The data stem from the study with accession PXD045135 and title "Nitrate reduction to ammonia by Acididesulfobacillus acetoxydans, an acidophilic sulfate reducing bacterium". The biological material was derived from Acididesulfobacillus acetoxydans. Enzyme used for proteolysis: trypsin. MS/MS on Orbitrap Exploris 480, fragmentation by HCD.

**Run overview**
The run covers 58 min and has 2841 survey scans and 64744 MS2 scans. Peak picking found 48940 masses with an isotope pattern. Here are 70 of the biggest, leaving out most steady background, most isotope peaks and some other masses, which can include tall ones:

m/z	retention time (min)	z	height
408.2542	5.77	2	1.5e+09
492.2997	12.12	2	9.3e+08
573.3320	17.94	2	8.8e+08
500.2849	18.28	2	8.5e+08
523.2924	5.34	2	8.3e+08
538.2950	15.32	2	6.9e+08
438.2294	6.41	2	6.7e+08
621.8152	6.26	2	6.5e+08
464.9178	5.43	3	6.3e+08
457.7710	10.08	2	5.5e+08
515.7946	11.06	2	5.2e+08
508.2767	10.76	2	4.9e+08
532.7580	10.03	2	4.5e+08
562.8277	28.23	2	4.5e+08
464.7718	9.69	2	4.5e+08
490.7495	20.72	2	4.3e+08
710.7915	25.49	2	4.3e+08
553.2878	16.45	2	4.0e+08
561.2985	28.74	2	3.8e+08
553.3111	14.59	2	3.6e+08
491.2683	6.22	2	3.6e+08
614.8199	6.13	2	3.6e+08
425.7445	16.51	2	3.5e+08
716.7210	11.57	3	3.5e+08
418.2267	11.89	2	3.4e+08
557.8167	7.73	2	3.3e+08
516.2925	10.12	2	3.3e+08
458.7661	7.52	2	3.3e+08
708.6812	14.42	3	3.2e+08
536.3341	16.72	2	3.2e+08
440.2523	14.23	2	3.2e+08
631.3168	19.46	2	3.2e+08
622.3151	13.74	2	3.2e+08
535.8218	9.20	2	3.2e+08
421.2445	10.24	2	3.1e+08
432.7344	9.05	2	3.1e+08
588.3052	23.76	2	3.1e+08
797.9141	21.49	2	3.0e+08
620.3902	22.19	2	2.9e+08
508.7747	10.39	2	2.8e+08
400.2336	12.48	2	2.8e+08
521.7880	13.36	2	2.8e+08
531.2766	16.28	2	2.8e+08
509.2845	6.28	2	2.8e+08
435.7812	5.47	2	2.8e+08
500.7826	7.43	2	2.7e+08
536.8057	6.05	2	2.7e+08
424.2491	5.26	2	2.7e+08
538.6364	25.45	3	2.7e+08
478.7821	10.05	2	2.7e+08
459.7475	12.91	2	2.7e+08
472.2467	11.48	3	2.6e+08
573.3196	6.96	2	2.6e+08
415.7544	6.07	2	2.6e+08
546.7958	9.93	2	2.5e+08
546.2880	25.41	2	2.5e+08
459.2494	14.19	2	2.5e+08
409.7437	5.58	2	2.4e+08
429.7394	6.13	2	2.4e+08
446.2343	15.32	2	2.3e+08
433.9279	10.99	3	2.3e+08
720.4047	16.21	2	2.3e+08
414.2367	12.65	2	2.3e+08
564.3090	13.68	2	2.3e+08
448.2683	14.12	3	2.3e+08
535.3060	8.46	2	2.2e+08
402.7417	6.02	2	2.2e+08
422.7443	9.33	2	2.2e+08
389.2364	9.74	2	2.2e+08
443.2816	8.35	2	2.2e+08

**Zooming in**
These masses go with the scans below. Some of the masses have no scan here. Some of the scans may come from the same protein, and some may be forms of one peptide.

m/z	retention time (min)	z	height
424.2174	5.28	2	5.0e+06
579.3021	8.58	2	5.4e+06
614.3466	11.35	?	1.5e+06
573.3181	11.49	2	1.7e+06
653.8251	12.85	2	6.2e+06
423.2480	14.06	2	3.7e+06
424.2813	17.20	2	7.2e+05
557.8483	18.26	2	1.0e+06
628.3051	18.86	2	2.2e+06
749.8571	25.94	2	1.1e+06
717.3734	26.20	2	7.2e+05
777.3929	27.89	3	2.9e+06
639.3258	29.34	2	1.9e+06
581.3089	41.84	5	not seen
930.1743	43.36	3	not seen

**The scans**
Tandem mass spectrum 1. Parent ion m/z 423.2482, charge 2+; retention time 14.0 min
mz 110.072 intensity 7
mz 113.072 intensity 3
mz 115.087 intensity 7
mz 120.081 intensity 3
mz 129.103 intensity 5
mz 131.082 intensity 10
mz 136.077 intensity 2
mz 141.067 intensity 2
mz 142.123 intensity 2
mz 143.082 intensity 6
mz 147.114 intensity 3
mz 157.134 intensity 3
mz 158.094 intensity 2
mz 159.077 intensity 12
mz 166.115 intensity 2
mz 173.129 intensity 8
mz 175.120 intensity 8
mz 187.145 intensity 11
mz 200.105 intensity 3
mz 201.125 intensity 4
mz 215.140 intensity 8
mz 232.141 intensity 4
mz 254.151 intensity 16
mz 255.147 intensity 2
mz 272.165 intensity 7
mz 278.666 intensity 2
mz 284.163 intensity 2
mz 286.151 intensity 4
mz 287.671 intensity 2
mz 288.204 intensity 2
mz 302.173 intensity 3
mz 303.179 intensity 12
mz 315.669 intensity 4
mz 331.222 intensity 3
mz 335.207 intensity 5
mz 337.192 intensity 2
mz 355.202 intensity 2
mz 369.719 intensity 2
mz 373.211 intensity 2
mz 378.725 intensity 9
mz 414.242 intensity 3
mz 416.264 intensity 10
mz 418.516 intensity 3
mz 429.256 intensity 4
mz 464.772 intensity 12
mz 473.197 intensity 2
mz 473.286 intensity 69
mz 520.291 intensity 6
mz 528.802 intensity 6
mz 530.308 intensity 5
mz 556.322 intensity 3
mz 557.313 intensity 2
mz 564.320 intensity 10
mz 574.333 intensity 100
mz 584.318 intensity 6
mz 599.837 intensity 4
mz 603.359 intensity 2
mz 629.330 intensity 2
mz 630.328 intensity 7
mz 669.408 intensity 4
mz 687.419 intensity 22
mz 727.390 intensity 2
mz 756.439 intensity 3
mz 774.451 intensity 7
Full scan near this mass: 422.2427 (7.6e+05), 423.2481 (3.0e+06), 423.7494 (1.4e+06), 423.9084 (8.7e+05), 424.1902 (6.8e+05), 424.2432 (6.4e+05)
Leading candidate: ASLTGLAGR
How sure: very high
Annotation:
ion	m/z
a2	131.082
b2-H2O	141.067
y1-NH3	158.094
b2	159.077
internal-SL-CO	173.129
y1	175.120
internal-LT-CO	187.145
internal-SL	201.125
internal-LT	215.140
y2	232.141
b3-H2O	254.151
b3	272.165
y6-H2O++	278.666
internal-SLT-H2O	284.163
y3-NH3	286.151
y6++	287.671
internal-SLT	302.173
y3	303.179
y7-H2O++	335.207
b4-H2O	355.202
b4	373.211
y8-H2O++	378.725
precursor-H2O++	414.242
y4	416.264
y5	473.286
y6-H2O	556.322
y6-NH3	557.313
y6	574.333
y7-H2O	669.408
y7	687.419
y8-H2O	756.439
y8	774.451

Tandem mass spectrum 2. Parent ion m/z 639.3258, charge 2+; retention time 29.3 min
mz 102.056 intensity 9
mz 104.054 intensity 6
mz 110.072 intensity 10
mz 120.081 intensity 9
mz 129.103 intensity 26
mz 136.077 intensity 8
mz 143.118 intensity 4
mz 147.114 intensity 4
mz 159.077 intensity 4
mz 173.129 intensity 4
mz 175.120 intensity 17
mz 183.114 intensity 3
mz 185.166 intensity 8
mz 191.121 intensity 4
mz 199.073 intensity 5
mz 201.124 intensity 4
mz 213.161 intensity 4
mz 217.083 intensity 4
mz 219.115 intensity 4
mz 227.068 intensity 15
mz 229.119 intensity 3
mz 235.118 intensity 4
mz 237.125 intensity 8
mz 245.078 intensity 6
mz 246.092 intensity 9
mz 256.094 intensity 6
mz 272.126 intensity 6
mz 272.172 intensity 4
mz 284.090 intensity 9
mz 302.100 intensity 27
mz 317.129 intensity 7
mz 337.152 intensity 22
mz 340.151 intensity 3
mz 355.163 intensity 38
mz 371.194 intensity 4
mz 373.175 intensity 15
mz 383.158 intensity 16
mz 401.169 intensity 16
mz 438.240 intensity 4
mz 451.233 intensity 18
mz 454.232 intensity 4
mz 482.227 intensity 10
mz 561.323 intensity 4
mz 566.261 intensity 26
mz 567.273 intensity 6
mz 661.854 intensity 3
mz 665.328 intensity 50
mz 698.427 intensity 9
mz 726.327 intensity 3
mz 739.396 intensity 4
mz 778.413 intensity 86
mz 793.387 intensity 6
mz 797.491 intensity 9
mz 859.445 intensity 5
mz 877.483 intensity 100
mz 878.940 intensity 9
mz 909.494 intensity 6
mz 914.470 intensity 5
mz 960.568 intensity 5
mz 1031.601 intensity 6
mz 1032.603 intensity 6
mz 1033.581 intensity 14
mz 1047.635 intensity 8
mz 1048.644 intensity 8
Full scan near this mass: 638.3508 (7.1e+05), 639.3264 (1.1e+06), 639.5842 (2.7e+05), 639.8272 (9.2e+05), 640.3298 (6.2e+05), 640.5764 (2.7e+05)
Leading candidate: EDGVVLVDFER
How sure: very high
Annotation:
ion	m/z
a1	102.056
immonium F	120.081
y1	175.120
internal-VL-CO	185.166
internal-VL	213.161
a2	217.083
b2-H2O	227.068
b2	245.078
internal-DGV	272.126
b3-H2O	284.090
b3	302.100
internal-DGVV	371.194
a4	373.175
b4-H2O	383.158
b4	401.169
y3	451.233
b5-H2O	482.227
y4	566.261
y5	665.328
y6	778.413
y7	877.483
y9	1033.581
Another precursor seems to contribute: MNAYVDVVIPR [z=2] - b2 246.092, y2 272.172, b3 317.129, y6 698.427, y7 797.491, y9 1031.601

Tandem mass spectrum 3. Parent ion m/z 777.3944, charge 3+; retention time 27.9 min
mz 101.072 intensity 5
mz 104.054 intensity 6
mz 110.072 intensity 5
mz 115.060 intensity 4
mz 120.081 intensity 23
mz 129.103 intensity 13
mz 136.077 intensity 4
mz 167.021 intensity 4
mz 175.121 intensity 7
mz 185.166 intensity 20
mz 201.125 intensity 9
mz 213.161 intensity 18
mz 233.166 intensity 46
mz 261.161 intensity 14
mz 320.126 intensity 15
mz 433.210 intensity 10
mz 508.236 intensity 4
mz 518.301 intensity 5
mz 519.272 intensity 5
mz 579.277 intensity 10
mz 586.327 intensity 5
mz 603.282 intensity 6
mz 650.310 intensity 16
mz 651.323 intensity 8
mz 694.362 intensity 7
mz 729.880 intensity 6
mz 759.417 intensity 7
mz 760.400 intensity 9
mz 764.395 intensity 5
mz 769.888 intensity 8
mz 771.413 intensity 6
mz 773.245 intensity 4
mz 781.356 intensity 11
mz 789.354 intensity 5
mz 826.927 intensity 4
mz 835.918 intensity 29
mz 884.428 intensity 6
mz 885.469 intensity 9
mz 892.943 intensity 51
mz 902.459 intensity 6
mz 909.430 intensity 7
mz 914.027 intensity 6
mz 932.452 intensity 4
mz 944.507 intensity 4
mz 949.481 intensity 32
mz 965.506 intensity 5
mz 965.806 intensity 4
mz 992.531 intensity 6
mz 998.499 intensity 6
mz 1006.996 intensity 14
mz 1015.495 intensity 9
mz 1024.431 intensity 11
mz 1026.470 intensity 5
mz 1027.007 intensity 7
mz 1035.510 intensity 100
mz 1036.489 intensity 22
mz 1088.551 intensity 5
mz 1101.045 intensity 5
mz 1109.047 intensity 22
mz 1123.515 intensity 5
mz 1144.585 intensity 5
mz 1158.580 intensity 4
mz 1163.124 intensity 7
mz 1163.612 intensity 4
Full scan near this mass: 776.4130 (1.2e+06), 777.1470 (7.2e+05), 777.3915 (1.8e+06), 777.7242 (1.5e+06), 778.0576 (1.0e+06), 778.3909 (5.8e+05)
Leading candidate: IFGDLNDPASEVSQAVNRQGGR
How sure: high
Annotation:
ion	m/z
immonium Q	101.072
immonium F	120.081
y1	175.121
a2	233.166
b2	261.161
internal-FGD	320.126
b4	433.210
y11++	586.327
y13++	694.362
y14++	729.880
y15-NH3++	769.888
y16-H2O++	826.927
y16++	835.918
y17-NH3++	884.428
y17++	892.943
y18++	949.481
y19-NH3++	998.499
y19++	1006.996
y20-NH3++	1027.007
y20++	1035.510
y21++	1109.047
Another precursor seems to contribute: IVVAYDKTGKPITTHDLEVDGAMAAWM[+15.9949]R [z=4] - b2 213.161, y3 508.236, y4 579.277, y5 650.310, y6 781.356, y10 1123.515

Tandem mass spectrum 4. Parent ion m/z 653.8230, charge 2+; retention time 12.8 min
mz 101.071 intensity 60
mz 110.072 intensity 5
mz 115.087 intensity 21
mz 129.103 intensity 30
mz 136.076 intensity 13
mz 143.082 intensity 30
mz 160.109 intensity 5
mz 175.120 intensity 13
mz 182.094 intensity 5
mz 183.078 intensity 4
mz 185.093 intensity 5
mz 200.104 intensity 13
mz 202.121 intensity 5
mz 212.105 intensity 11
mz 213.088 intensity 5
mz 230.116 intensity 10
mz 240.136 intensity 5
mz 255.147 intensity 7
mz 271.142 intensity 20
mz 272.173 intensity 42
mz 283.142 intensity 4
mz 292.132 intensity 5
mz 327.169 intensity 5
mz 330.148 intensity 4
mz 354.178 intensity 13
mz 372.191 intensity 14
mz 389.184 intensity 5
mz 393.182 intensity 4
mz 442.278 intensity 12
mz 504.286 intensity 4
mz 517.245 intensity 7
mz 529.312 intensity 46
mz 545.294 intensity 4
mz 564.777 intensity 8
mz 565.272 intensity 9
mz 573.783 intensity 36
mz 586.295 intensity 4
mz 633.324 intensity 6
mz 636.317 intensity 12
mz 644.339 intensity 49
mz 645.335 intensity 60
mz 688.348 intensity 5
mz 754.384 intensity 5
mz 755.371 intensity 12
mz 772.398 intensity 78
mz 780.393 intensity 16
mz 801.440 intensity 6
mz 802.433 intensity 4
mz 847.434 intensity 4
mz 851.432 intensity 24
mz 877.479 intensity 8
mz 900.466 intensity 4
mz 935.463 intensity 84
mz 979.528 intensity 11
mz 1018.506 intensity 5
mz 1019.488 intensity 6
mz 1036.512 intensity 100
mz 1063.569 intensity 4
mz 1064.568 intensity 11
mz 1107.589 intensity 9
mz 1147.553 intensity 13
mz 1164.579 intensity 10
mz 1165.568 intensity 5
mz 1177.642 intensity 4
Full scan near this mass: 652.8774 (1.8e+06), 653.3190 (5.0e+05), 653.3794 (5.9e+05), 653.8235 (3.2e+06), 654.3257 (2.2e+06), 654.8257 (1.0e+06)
Leading candidate: AAQTYQDSGLPR
How sure: very high
Annotation:
ion	m/z
immonium Q	101.071
a2	115.087
immonium Y	136.076
b2	143.082
y1	175.120
internal-AQ	200.104
internal-QT-CO	202.121
internal-QT-H2O	212.105
internal-QT	230.116
y2-NH3	255.147
b3	271.142
y2	272.173
internal-YQ	292.132
b4-H2O	354.178
b4	372.191
y4	442.278
b5-H2O	517.245
y5	529.312
y10-H2O++	573.783
y6	644.339
y7-H2O	754.384
y7-NH3	755.371
y7	772.398
y8	935.463
y9-H2O	1018.506
y9-NH3	1019.488
y9	1036.512
y10-NH3	1147.553
y10	1164.579

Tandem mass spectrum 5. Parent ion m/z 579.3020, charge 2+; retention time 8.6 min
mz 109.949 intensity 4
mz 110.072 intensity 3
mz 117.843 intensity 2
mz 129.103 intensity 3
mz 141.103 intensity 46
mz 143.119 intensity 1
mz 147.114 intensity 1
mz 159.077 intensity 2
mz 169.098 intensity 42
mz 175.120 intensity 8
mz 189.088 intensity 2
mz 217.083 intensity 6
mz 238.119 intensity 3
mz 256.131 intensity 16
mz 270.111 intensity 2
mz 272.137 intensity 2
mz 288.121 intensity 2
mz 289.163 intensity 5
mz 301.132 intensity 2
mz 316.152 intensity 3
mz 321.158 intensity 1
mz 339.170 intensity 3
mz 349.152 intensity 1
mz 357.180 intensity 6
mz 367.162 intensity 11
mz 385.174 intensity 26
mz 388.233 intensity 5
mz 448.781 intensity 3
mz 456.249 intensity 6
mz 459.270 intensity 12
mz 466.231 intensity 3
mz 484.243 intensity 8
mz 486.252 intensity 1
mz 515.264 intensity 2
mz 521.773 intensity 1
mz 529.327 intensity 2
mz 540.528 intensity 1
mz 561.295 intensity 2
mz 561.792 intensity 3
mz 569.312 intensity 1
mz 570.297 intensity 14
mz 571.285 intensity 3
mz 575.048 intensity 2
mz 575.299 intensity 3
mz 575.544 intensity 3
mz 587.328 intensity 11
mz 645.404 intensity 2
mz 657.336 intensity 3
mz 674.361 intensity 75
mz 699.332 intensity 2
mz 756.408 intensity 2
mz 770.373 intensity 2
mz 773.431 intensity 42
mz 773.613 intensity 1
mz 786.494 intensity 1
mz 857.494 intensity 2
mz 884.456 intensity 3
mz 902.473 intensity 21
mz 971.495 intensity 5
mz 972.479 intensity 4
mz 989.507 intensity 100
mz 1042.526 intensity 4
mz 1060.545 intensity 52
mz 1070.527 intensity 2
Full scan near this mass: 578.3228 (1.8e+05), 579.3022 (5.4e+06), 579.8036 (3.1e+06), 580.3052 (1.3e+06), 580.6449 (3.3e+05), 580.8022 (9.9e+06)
Leading candidate: PASEVSQAVNR
How sure: very high
Annotation:
ion	m/z
a2	141.103
internal-AS	159.077
b2	169.098
y1	175.120
internal-SE-CO	189.088
internal-SE	217.083
b3-H2O	238.119
b3	256.131
internal-ASE-H2O	270.111
y2-NH3	272.137
internal-ASE	288.121
y2	289.163
internal-SEV	316.152
a4	357.180
b4-H2O	367.162
b4	385.174
y3	388.233
a5	456.249
y4	459.270
b5-H2O	466.231
b5	484.243
y9-H2O++	486.252
y10-H2O++	521.773
precursor-H2O++	570.297
y5	587.328
y6-NH3	657.336
y6	674.361
b7	699.332
y7-NH3	756.408
b8	770.373
y7	773.431
y8-H2O	884.456
y8	902.473
y9-H2O	971.495
y9-NH3	972.479
y9	989.507
y10-H2O	1042.526
y10	1060.545

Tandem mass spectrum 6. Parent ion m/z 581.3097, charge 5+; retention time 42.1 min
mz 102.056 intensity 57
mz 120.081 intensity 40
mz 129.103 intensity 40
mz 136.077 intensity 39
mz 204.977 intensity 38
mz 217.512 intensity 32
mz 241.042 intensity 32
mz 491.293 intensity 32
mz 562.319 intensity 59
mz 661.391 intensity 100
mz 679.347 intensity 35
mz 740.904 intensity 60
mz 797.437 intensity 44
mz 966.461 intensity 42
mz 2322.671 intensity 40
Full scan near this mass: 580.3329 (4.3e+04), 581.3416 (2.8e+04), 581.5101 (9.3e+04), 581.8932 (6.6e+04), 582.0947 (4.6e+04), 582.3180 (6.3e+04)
Leading candidate: unknown

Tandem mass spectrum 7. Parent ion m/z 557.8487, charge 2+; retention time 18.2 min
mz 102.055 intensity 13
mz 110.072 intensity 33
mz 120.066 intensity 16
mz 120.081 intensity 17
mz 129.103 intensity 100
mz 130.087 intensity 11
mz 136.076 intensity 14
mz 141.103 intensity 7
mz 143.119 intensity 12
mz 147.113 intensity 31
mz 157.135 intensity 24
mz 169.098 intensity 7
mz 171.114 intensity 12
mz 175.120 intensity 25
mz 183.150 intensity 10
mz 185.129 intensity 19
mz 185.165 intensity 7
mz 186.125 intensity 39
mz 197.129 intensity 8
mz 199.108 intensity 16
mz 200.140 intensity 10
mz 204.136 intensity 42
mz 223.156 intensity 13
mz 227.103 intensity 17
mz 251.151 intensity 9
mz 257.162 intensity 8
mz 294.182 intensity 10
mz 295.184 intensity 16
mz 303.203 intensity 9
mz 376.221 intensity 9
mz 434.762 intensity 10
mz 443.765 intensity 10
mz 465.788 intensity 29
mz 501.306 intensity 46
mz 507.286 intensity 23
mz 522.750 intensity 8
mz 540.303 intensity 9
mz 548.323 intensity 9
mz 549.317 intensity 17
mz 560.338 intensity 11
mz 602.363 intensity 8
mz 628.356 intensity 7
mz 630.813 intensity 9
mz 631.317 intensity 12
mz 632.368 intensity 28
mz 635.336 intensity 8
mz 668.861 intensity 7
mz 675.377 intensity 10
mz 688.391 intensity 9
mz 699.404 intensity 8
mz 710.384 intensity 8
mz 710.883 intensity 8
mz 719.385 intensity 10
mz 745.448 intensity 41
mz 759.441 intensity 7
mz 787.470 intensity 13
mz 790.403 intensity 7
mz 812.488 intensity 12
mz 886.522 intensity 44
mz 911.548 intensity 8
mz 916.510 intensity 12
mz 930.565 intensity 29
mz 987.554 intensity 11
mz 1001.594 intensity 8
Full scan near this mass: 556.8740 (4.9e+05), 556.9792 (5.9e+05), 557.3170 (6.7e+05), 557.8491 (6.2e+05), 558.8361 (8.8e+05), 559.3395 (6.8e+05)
Leading candidate: LAGKLSELVGK
How sure: very high
Annotation:
ion	m/z
immonium E	102.055
y1-H2O	129.103
y1-NH3	130.087
y1	147.113
a2	157.135
b2	185.129
y2-H2O	186.125
y2	204.136
internal-AGK	257.162
y3	303.203
y9++	465.788
y10++	501.306
y6	632.368
b7	699.404
y7	745.448
b8	812.488
b9	911.548
y9	930.565
y10	1001.594

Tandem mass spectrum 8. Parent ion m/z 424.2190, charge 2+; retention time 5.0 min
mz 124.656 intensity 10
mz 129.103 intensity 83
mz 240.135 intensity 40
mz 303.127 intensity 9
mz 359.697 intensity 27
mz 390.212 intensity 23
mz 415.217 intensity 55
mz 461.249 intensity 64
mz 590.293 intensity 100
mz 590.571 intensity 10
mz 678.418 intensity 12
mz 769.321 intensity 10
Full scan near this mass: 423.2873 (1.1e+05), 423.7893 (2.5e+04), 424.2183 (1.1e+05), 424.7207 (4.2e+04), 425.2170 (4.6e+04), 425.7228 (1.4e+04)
Leading candidate: EKEASQR
How sure: very high
Annotation:
ion	m/z
b2-H2O	240.135
y6++	359.697
y3	390.212
precursor-H2O++	415.217
y4	461.249
y5	590.293

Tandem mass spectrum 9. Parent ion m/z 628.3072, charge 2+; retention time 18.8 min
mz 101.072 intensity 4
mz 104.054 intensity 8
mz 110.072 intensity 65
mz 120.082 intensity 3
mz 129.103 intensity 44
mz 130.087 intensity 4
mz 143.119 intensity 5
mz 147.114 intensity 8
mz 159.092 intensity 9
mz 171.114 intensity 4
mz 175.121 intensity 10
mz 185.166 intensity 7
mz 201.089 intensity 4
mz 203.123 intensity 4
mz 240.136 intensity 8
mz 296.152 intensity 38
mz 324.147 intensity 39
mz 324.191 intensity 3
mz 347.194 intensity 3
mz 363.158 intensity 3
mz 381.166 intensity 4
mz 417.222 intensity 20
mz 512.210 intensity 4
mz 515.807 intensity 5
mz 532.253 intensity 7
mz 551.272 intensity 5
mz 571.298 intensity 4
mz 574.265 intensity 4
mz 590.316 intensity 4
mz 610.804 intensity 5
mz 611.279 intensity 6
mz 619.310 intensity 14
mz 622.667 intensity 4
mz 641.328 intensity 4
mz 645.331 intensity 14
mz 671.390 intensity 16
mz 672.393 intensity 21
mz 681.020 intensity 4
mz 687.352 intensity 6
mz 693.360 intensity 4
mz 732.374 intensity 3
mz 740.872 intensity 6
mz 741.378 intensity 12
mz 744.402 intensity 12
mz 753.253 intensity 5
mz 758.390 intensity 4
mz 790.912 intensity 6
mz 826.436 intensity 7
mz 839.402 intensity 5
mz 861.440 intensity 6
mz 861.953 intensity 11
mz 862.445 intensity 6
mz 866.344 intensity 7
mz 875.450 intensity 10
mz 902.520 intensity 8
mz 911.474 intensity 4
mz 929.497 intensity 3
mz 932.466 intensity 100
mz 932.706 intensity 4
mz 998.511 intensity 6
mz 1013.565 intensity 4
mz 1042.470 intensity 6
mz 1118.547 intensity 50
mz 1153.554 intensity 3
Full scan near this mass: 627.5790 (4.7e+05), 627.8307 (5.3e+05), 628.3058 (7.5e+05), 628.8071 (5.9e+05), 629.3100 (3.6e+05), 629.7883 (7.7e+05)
Leading candidate: HWGMVIDQNR
How sure: very high
Annotation:
ion	m/z
immonium Q	101.072
immonium M	104.054
immonium H	110.072
immonium W	159.092
y1	175.121
a2	296.152
b2	324.147
b3-H2O	363.158
b3	381.166
y3	417.222
b4	512.210
y4	532.253
y9-NH3++	551.272
b5	611.279
precursor-H2O++	619.310
y5	645.331
y6	744.402
b7	839.402
y7	875.450
y8	932.466
y9	1118.547

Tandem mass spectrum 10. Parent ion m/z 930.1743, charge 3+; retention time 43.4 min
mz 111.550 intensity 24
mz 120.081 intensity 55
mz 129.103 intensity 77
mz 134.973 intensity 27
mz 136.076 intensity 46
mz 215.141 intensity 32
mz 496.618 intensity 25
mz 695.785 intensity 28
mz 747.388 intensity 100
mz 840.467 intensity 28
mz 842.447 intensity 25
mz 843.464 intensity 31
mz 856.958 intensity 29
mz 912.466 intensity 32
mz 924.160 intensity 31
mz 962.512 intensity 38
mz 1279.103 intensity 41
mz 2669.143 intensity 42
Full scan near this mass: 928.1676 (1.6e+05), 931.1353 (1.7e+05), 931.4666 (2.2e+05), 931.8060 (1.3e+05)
Leading candidate: unidentified

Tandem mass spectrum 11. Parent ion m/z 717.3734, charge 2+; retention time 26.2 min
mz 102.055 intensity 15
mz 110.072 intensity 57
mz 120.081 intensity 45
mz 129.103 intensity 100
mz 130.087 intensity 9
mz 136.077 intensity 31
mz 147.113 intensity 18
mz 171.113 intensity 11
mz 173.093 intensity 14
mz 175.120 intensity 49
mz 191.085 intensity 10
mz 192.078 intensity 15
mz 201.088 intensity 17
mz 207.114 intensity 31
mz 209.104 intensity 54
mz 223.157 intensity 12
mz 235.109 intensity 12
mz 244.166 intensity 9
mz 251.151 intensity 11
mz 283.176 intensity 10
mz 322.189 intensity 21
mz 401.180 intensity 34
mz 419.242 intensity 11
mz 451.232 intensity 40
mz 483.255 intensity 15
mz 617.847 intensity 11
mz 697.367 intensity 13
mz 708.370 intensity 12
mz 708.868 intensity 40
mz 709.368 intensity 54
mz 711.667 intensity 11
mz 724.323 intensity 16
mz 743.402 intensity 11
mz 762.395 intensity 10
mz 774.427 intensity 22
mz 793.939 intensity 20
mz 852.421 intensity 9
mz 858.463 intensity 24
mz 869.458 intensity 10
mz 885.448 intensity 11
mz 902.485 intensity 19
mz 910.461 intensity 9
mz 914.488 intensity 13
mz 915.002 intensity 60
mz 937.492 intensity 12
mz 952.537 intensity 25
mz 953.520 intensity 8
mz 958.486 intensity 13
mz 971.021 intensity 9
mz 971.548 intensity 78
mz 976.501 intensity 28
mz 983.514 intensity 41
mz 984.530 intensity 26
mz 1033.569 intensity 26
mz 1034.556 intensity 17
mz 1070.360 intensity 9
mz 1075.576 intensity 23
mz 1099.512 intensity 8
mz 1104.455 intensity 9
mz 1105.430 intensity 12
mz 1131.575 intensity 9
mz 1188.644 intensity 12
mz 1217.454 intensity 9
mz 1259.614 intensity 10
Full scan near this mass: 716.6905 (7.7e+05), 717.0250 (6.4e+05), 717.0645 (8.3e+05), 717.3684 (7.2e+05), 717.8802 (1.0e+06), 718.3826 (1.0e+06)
Against scan 2, this peptide measures about 156.10 Da heavier. Recurring here: that scan's y1, y3 and y9. Moved by the same mass: that scan's b2 to 401.180 (b3 here).
Leading candidate: REDGVVLVDFER
How sure: high
Annotation:
ion	m/z
immonium E	102.055
immonium F	120.081
y1	175.120
b3	401.180
y3	451.232
b9-H2O++	483.255
precursor-H2O++	708.370
precursor-NH3++	708.868
precursor-NH3++ isotope	709.368
b9	983.514
y9	1033.569
y10-NH3	1131.575
b11	1259.614

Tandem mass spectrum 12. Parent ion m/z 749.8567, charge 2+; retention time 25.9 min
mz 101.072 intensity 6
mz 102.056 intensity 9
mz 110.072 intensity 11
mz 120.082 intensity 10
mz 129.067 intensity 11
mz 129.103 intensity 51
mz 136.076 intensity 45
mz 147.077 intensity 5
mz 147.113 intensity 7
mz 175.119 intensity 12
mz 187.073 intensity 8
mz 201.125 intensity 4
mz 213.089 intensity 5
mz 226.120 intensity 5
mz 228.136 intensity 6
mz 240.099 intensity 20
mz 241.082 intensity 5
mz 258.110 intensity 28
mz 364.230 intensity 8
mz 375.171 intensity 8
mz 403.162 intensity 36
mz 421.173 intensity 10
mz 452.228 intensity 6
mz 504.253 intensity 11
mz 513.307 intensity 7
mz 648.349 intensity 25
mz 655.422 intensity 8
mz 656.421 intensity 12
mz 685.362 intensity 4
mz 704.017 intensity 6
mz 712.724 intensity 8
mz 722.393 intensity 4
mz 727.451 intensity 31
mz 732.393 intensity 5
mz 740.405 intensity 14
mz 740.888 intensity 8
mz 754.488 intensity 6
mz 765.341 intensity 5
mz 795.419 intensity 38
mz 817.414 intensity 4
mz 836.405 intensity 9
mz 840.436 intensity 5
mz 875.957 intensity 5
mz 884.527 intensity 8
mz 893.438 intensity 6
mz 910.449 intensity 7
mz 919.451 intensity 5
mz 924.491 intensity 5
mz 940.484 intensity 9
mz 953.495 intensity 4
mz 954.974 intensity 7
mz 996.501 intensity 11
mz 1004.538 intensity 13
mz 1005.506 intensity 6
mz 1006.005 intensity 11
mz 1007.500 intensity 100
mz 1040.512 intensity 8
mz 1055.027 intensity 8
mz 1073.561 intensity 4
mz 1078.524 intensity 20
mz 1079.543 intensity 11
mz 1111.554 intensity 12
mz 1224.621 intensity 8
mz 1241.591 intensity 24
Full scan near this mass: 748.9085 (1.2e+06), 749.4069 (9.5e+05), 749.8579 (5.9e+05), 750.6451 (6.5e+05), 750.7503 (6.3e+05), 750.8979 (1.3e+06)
Leading candidate: EQYAPDFPVGYGR
How sure: very high
Annotation:
ion	m/z
immonium Q	101.072
a1	102.056
immonium F	120.082
immonium Y	136.076
y1	175.119
internal-PD	213.089
b2-H2O	240.099
b2-NH3	241.082
b2	258.110
b3-H2O	403.162
b3	421.173
y4	452.228
y9++	504.253
y6	648.349
y7	795.419
y8	910.449
y9	1007.500
y11	1241.591
Another precursor seems to contribute: IKKEAAIAEAIAFKETEMQK [z=3] - y1 147.113, b7 754.488, y7 893.438, y8 1040.512, y9 1111.554

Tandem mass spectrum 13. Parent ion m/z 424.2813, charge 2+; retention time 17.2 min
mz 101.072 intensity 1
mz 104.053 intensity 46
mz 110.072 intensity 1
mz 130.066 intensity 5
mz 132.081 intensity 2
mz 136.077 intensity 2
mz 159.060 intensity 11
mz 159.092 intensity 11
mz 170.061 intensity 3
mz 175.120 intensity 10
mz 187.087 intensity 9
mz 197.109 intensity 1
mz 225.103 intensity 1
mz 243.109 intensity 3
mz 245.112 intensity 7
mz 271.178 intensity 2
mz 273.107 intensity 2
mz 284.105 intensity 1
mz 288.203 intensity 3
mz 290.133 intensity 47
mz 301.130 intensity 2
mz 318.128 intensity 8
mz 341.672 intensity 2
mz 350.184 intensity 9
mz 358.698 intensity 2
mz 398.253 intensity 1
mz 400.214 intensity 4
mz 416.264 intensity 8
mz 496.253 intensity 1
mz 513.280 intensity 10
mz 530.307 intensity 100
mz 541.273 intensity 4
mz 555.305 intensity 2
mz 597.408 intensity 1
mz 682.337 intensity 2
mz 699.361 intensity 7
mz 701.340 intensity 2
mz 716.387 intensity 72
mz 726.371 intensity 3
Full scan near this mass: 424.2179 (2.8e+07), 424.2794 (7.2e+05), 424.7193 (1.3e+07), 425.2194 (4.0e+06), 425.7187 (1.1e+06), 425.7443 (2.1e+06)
Leading candidate: HLVLLPR
How sure: high
Annotation:
ion	m/z
immonium H	110.072
y1	175.120
y5	597.408

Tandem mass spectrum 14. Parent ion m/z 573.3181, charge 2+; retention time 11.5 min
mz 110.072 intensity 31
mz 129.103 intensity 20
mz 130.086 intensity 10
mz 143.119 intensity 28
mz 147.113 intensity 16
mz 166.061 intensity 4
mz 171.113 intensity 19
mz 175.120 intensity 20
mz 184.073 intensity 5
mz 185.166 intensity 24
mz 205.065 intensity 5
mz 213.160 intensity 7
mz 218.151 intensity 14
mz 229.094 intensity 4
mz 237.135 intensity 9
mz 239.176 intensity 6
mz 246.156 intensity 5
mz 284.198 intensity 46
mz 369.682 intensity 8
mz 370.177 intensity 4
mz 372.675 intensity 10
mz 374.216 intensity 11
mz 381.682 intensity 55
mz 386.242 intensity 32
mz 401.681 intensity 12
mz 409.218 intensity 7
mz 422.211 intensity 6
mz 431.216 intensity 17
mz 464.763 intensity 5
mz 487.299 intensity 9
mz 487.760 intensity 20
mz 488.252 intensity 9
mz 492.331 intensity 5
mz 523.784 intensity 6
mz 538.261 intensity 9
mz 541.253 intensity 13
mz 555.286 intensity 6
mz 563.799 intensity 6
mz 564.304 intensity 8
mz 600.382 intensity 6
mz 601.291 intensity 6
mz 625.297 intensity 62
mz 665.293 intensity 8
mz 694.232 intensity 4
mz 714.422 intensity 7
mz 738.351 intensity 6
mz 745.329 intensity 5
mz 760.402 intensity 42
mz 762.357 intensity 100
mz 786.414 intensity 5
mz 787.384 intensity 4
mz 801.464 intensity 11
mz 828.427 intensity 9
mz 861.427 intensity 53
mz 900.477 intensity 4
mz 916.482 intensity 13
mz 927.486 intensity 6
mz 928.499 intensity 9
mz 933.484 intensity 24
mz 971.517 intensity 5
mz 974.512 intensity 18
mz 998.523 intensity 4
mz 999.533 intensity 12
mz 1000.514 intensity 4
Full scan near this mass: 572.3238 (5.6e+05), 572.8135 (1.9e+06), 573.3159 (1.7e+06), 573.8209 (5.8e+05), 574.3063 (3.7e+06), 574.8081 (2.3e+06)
Leading candidate: GIIVHSEYAR selected as M+1
How sure: high
Annotation:
ion	m/z
immonium H	110.072
a2	143.119
b2	171.113
y1	175.120
internal-VH	237.135
y2	246.156
b3	284.198
y6-H2O++	372.675
y6++	381.682
y3	409.218
y7-H2O++	422.211
y7++	431.216
y8++	487.760
y4	538.261
precursor-NH3++	564.304
y5	625.297
y6-NH3	745.329
y6	762.357
y7	861.427
y8	974.512
Another precursor seems to contribute: VIFERDPAAK [z=2] - y1 147.113, b2 213.160, y2 218.151, y4 386.242, b6 760.402, y7 786.414, b8 928.499, y8 933.484, b9 999.533

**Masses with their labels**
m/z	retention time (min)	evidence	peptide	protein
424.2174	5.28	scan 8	EKEASQR	2Fe-2S ferredoxin-type iron-sulfur binding domain protein (A0A8S0VWJ5)
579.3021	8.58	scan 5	PASEVSQAVNR	4Fe-4S ferredoxin-type, iron-sulphur binding domain protein (A0A8S0X0I1)
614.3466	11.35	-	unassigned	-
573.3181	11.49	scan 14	GIIVHSEYAR selected as M+1	Glycosyl transferase, family 1 (A0A8S0W1M8)
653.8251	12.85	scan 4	AAQTYQDSGLPR	2Fe-2S ferredoxin-type iron-sulfur binding domain protein (A0A8S0VWJ5)
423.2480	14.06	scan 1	ASLTGLAGR	Geranylgeranyl pyrophosphate synthase (A0A8S0X5K9)
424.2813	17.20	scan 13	HLVLLPR	Serine acetyltransferase (A0A8S0WW66)
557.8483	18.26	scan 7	LAGKLSELVGK	Methyl-accepting chemotaxis protein (MCP) signalling domain (A0A8S0WEG2)
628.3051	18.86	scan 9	HWGMVIDQNR	4Fe-4S ferredoxin-type, iron-sulphur binding domain protein (A0A8S0X0I1)
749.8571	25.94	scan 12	EQYAPDFPVGYGR	4Fe-4S ferredoxin-type, iron-sulphur binding domain protein (A0A8S0X0I1)
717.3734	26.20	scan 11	REDGVVLVDFER	4Fe-4S ferredoxin-type, iron-sulphur binding domain protein (A0A8S0X0I1)
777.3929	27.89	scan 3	IFGDLNDPASEVSQAVNRQGGR	4Fe-4S ferredoxin-type, iron-sulphur binding domain protein (A0A8S0X0I1)
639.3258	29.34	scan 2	EDGVVLVDFER	4Fe-4S ferredoxin-type, iron-sulphur binding domain protein (A0A8S0X0I1)
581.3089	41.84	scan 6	unassigned	-
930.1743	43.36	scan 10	unassigned	-

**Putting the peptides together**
- Scans 2, 3, 5, 9, 11 and 12: 6 peptides of 4Fe-4S ferredoxin-type, iron-sulphur binding domain protein (DEACI_1723, A0A8S0X0I1). These scans cover residues 4-13, 99-110, 133-145 and 192-213 of its 238 residues.
- Scans 4 and 8: 2 peptides of 2Fe-2S ferredoxin-type iron-sulfur binding domain protein (DEACI_1596, A0A8S0VWJ5). These scans cover residues 9-20 and 172-178 of its 178 residues.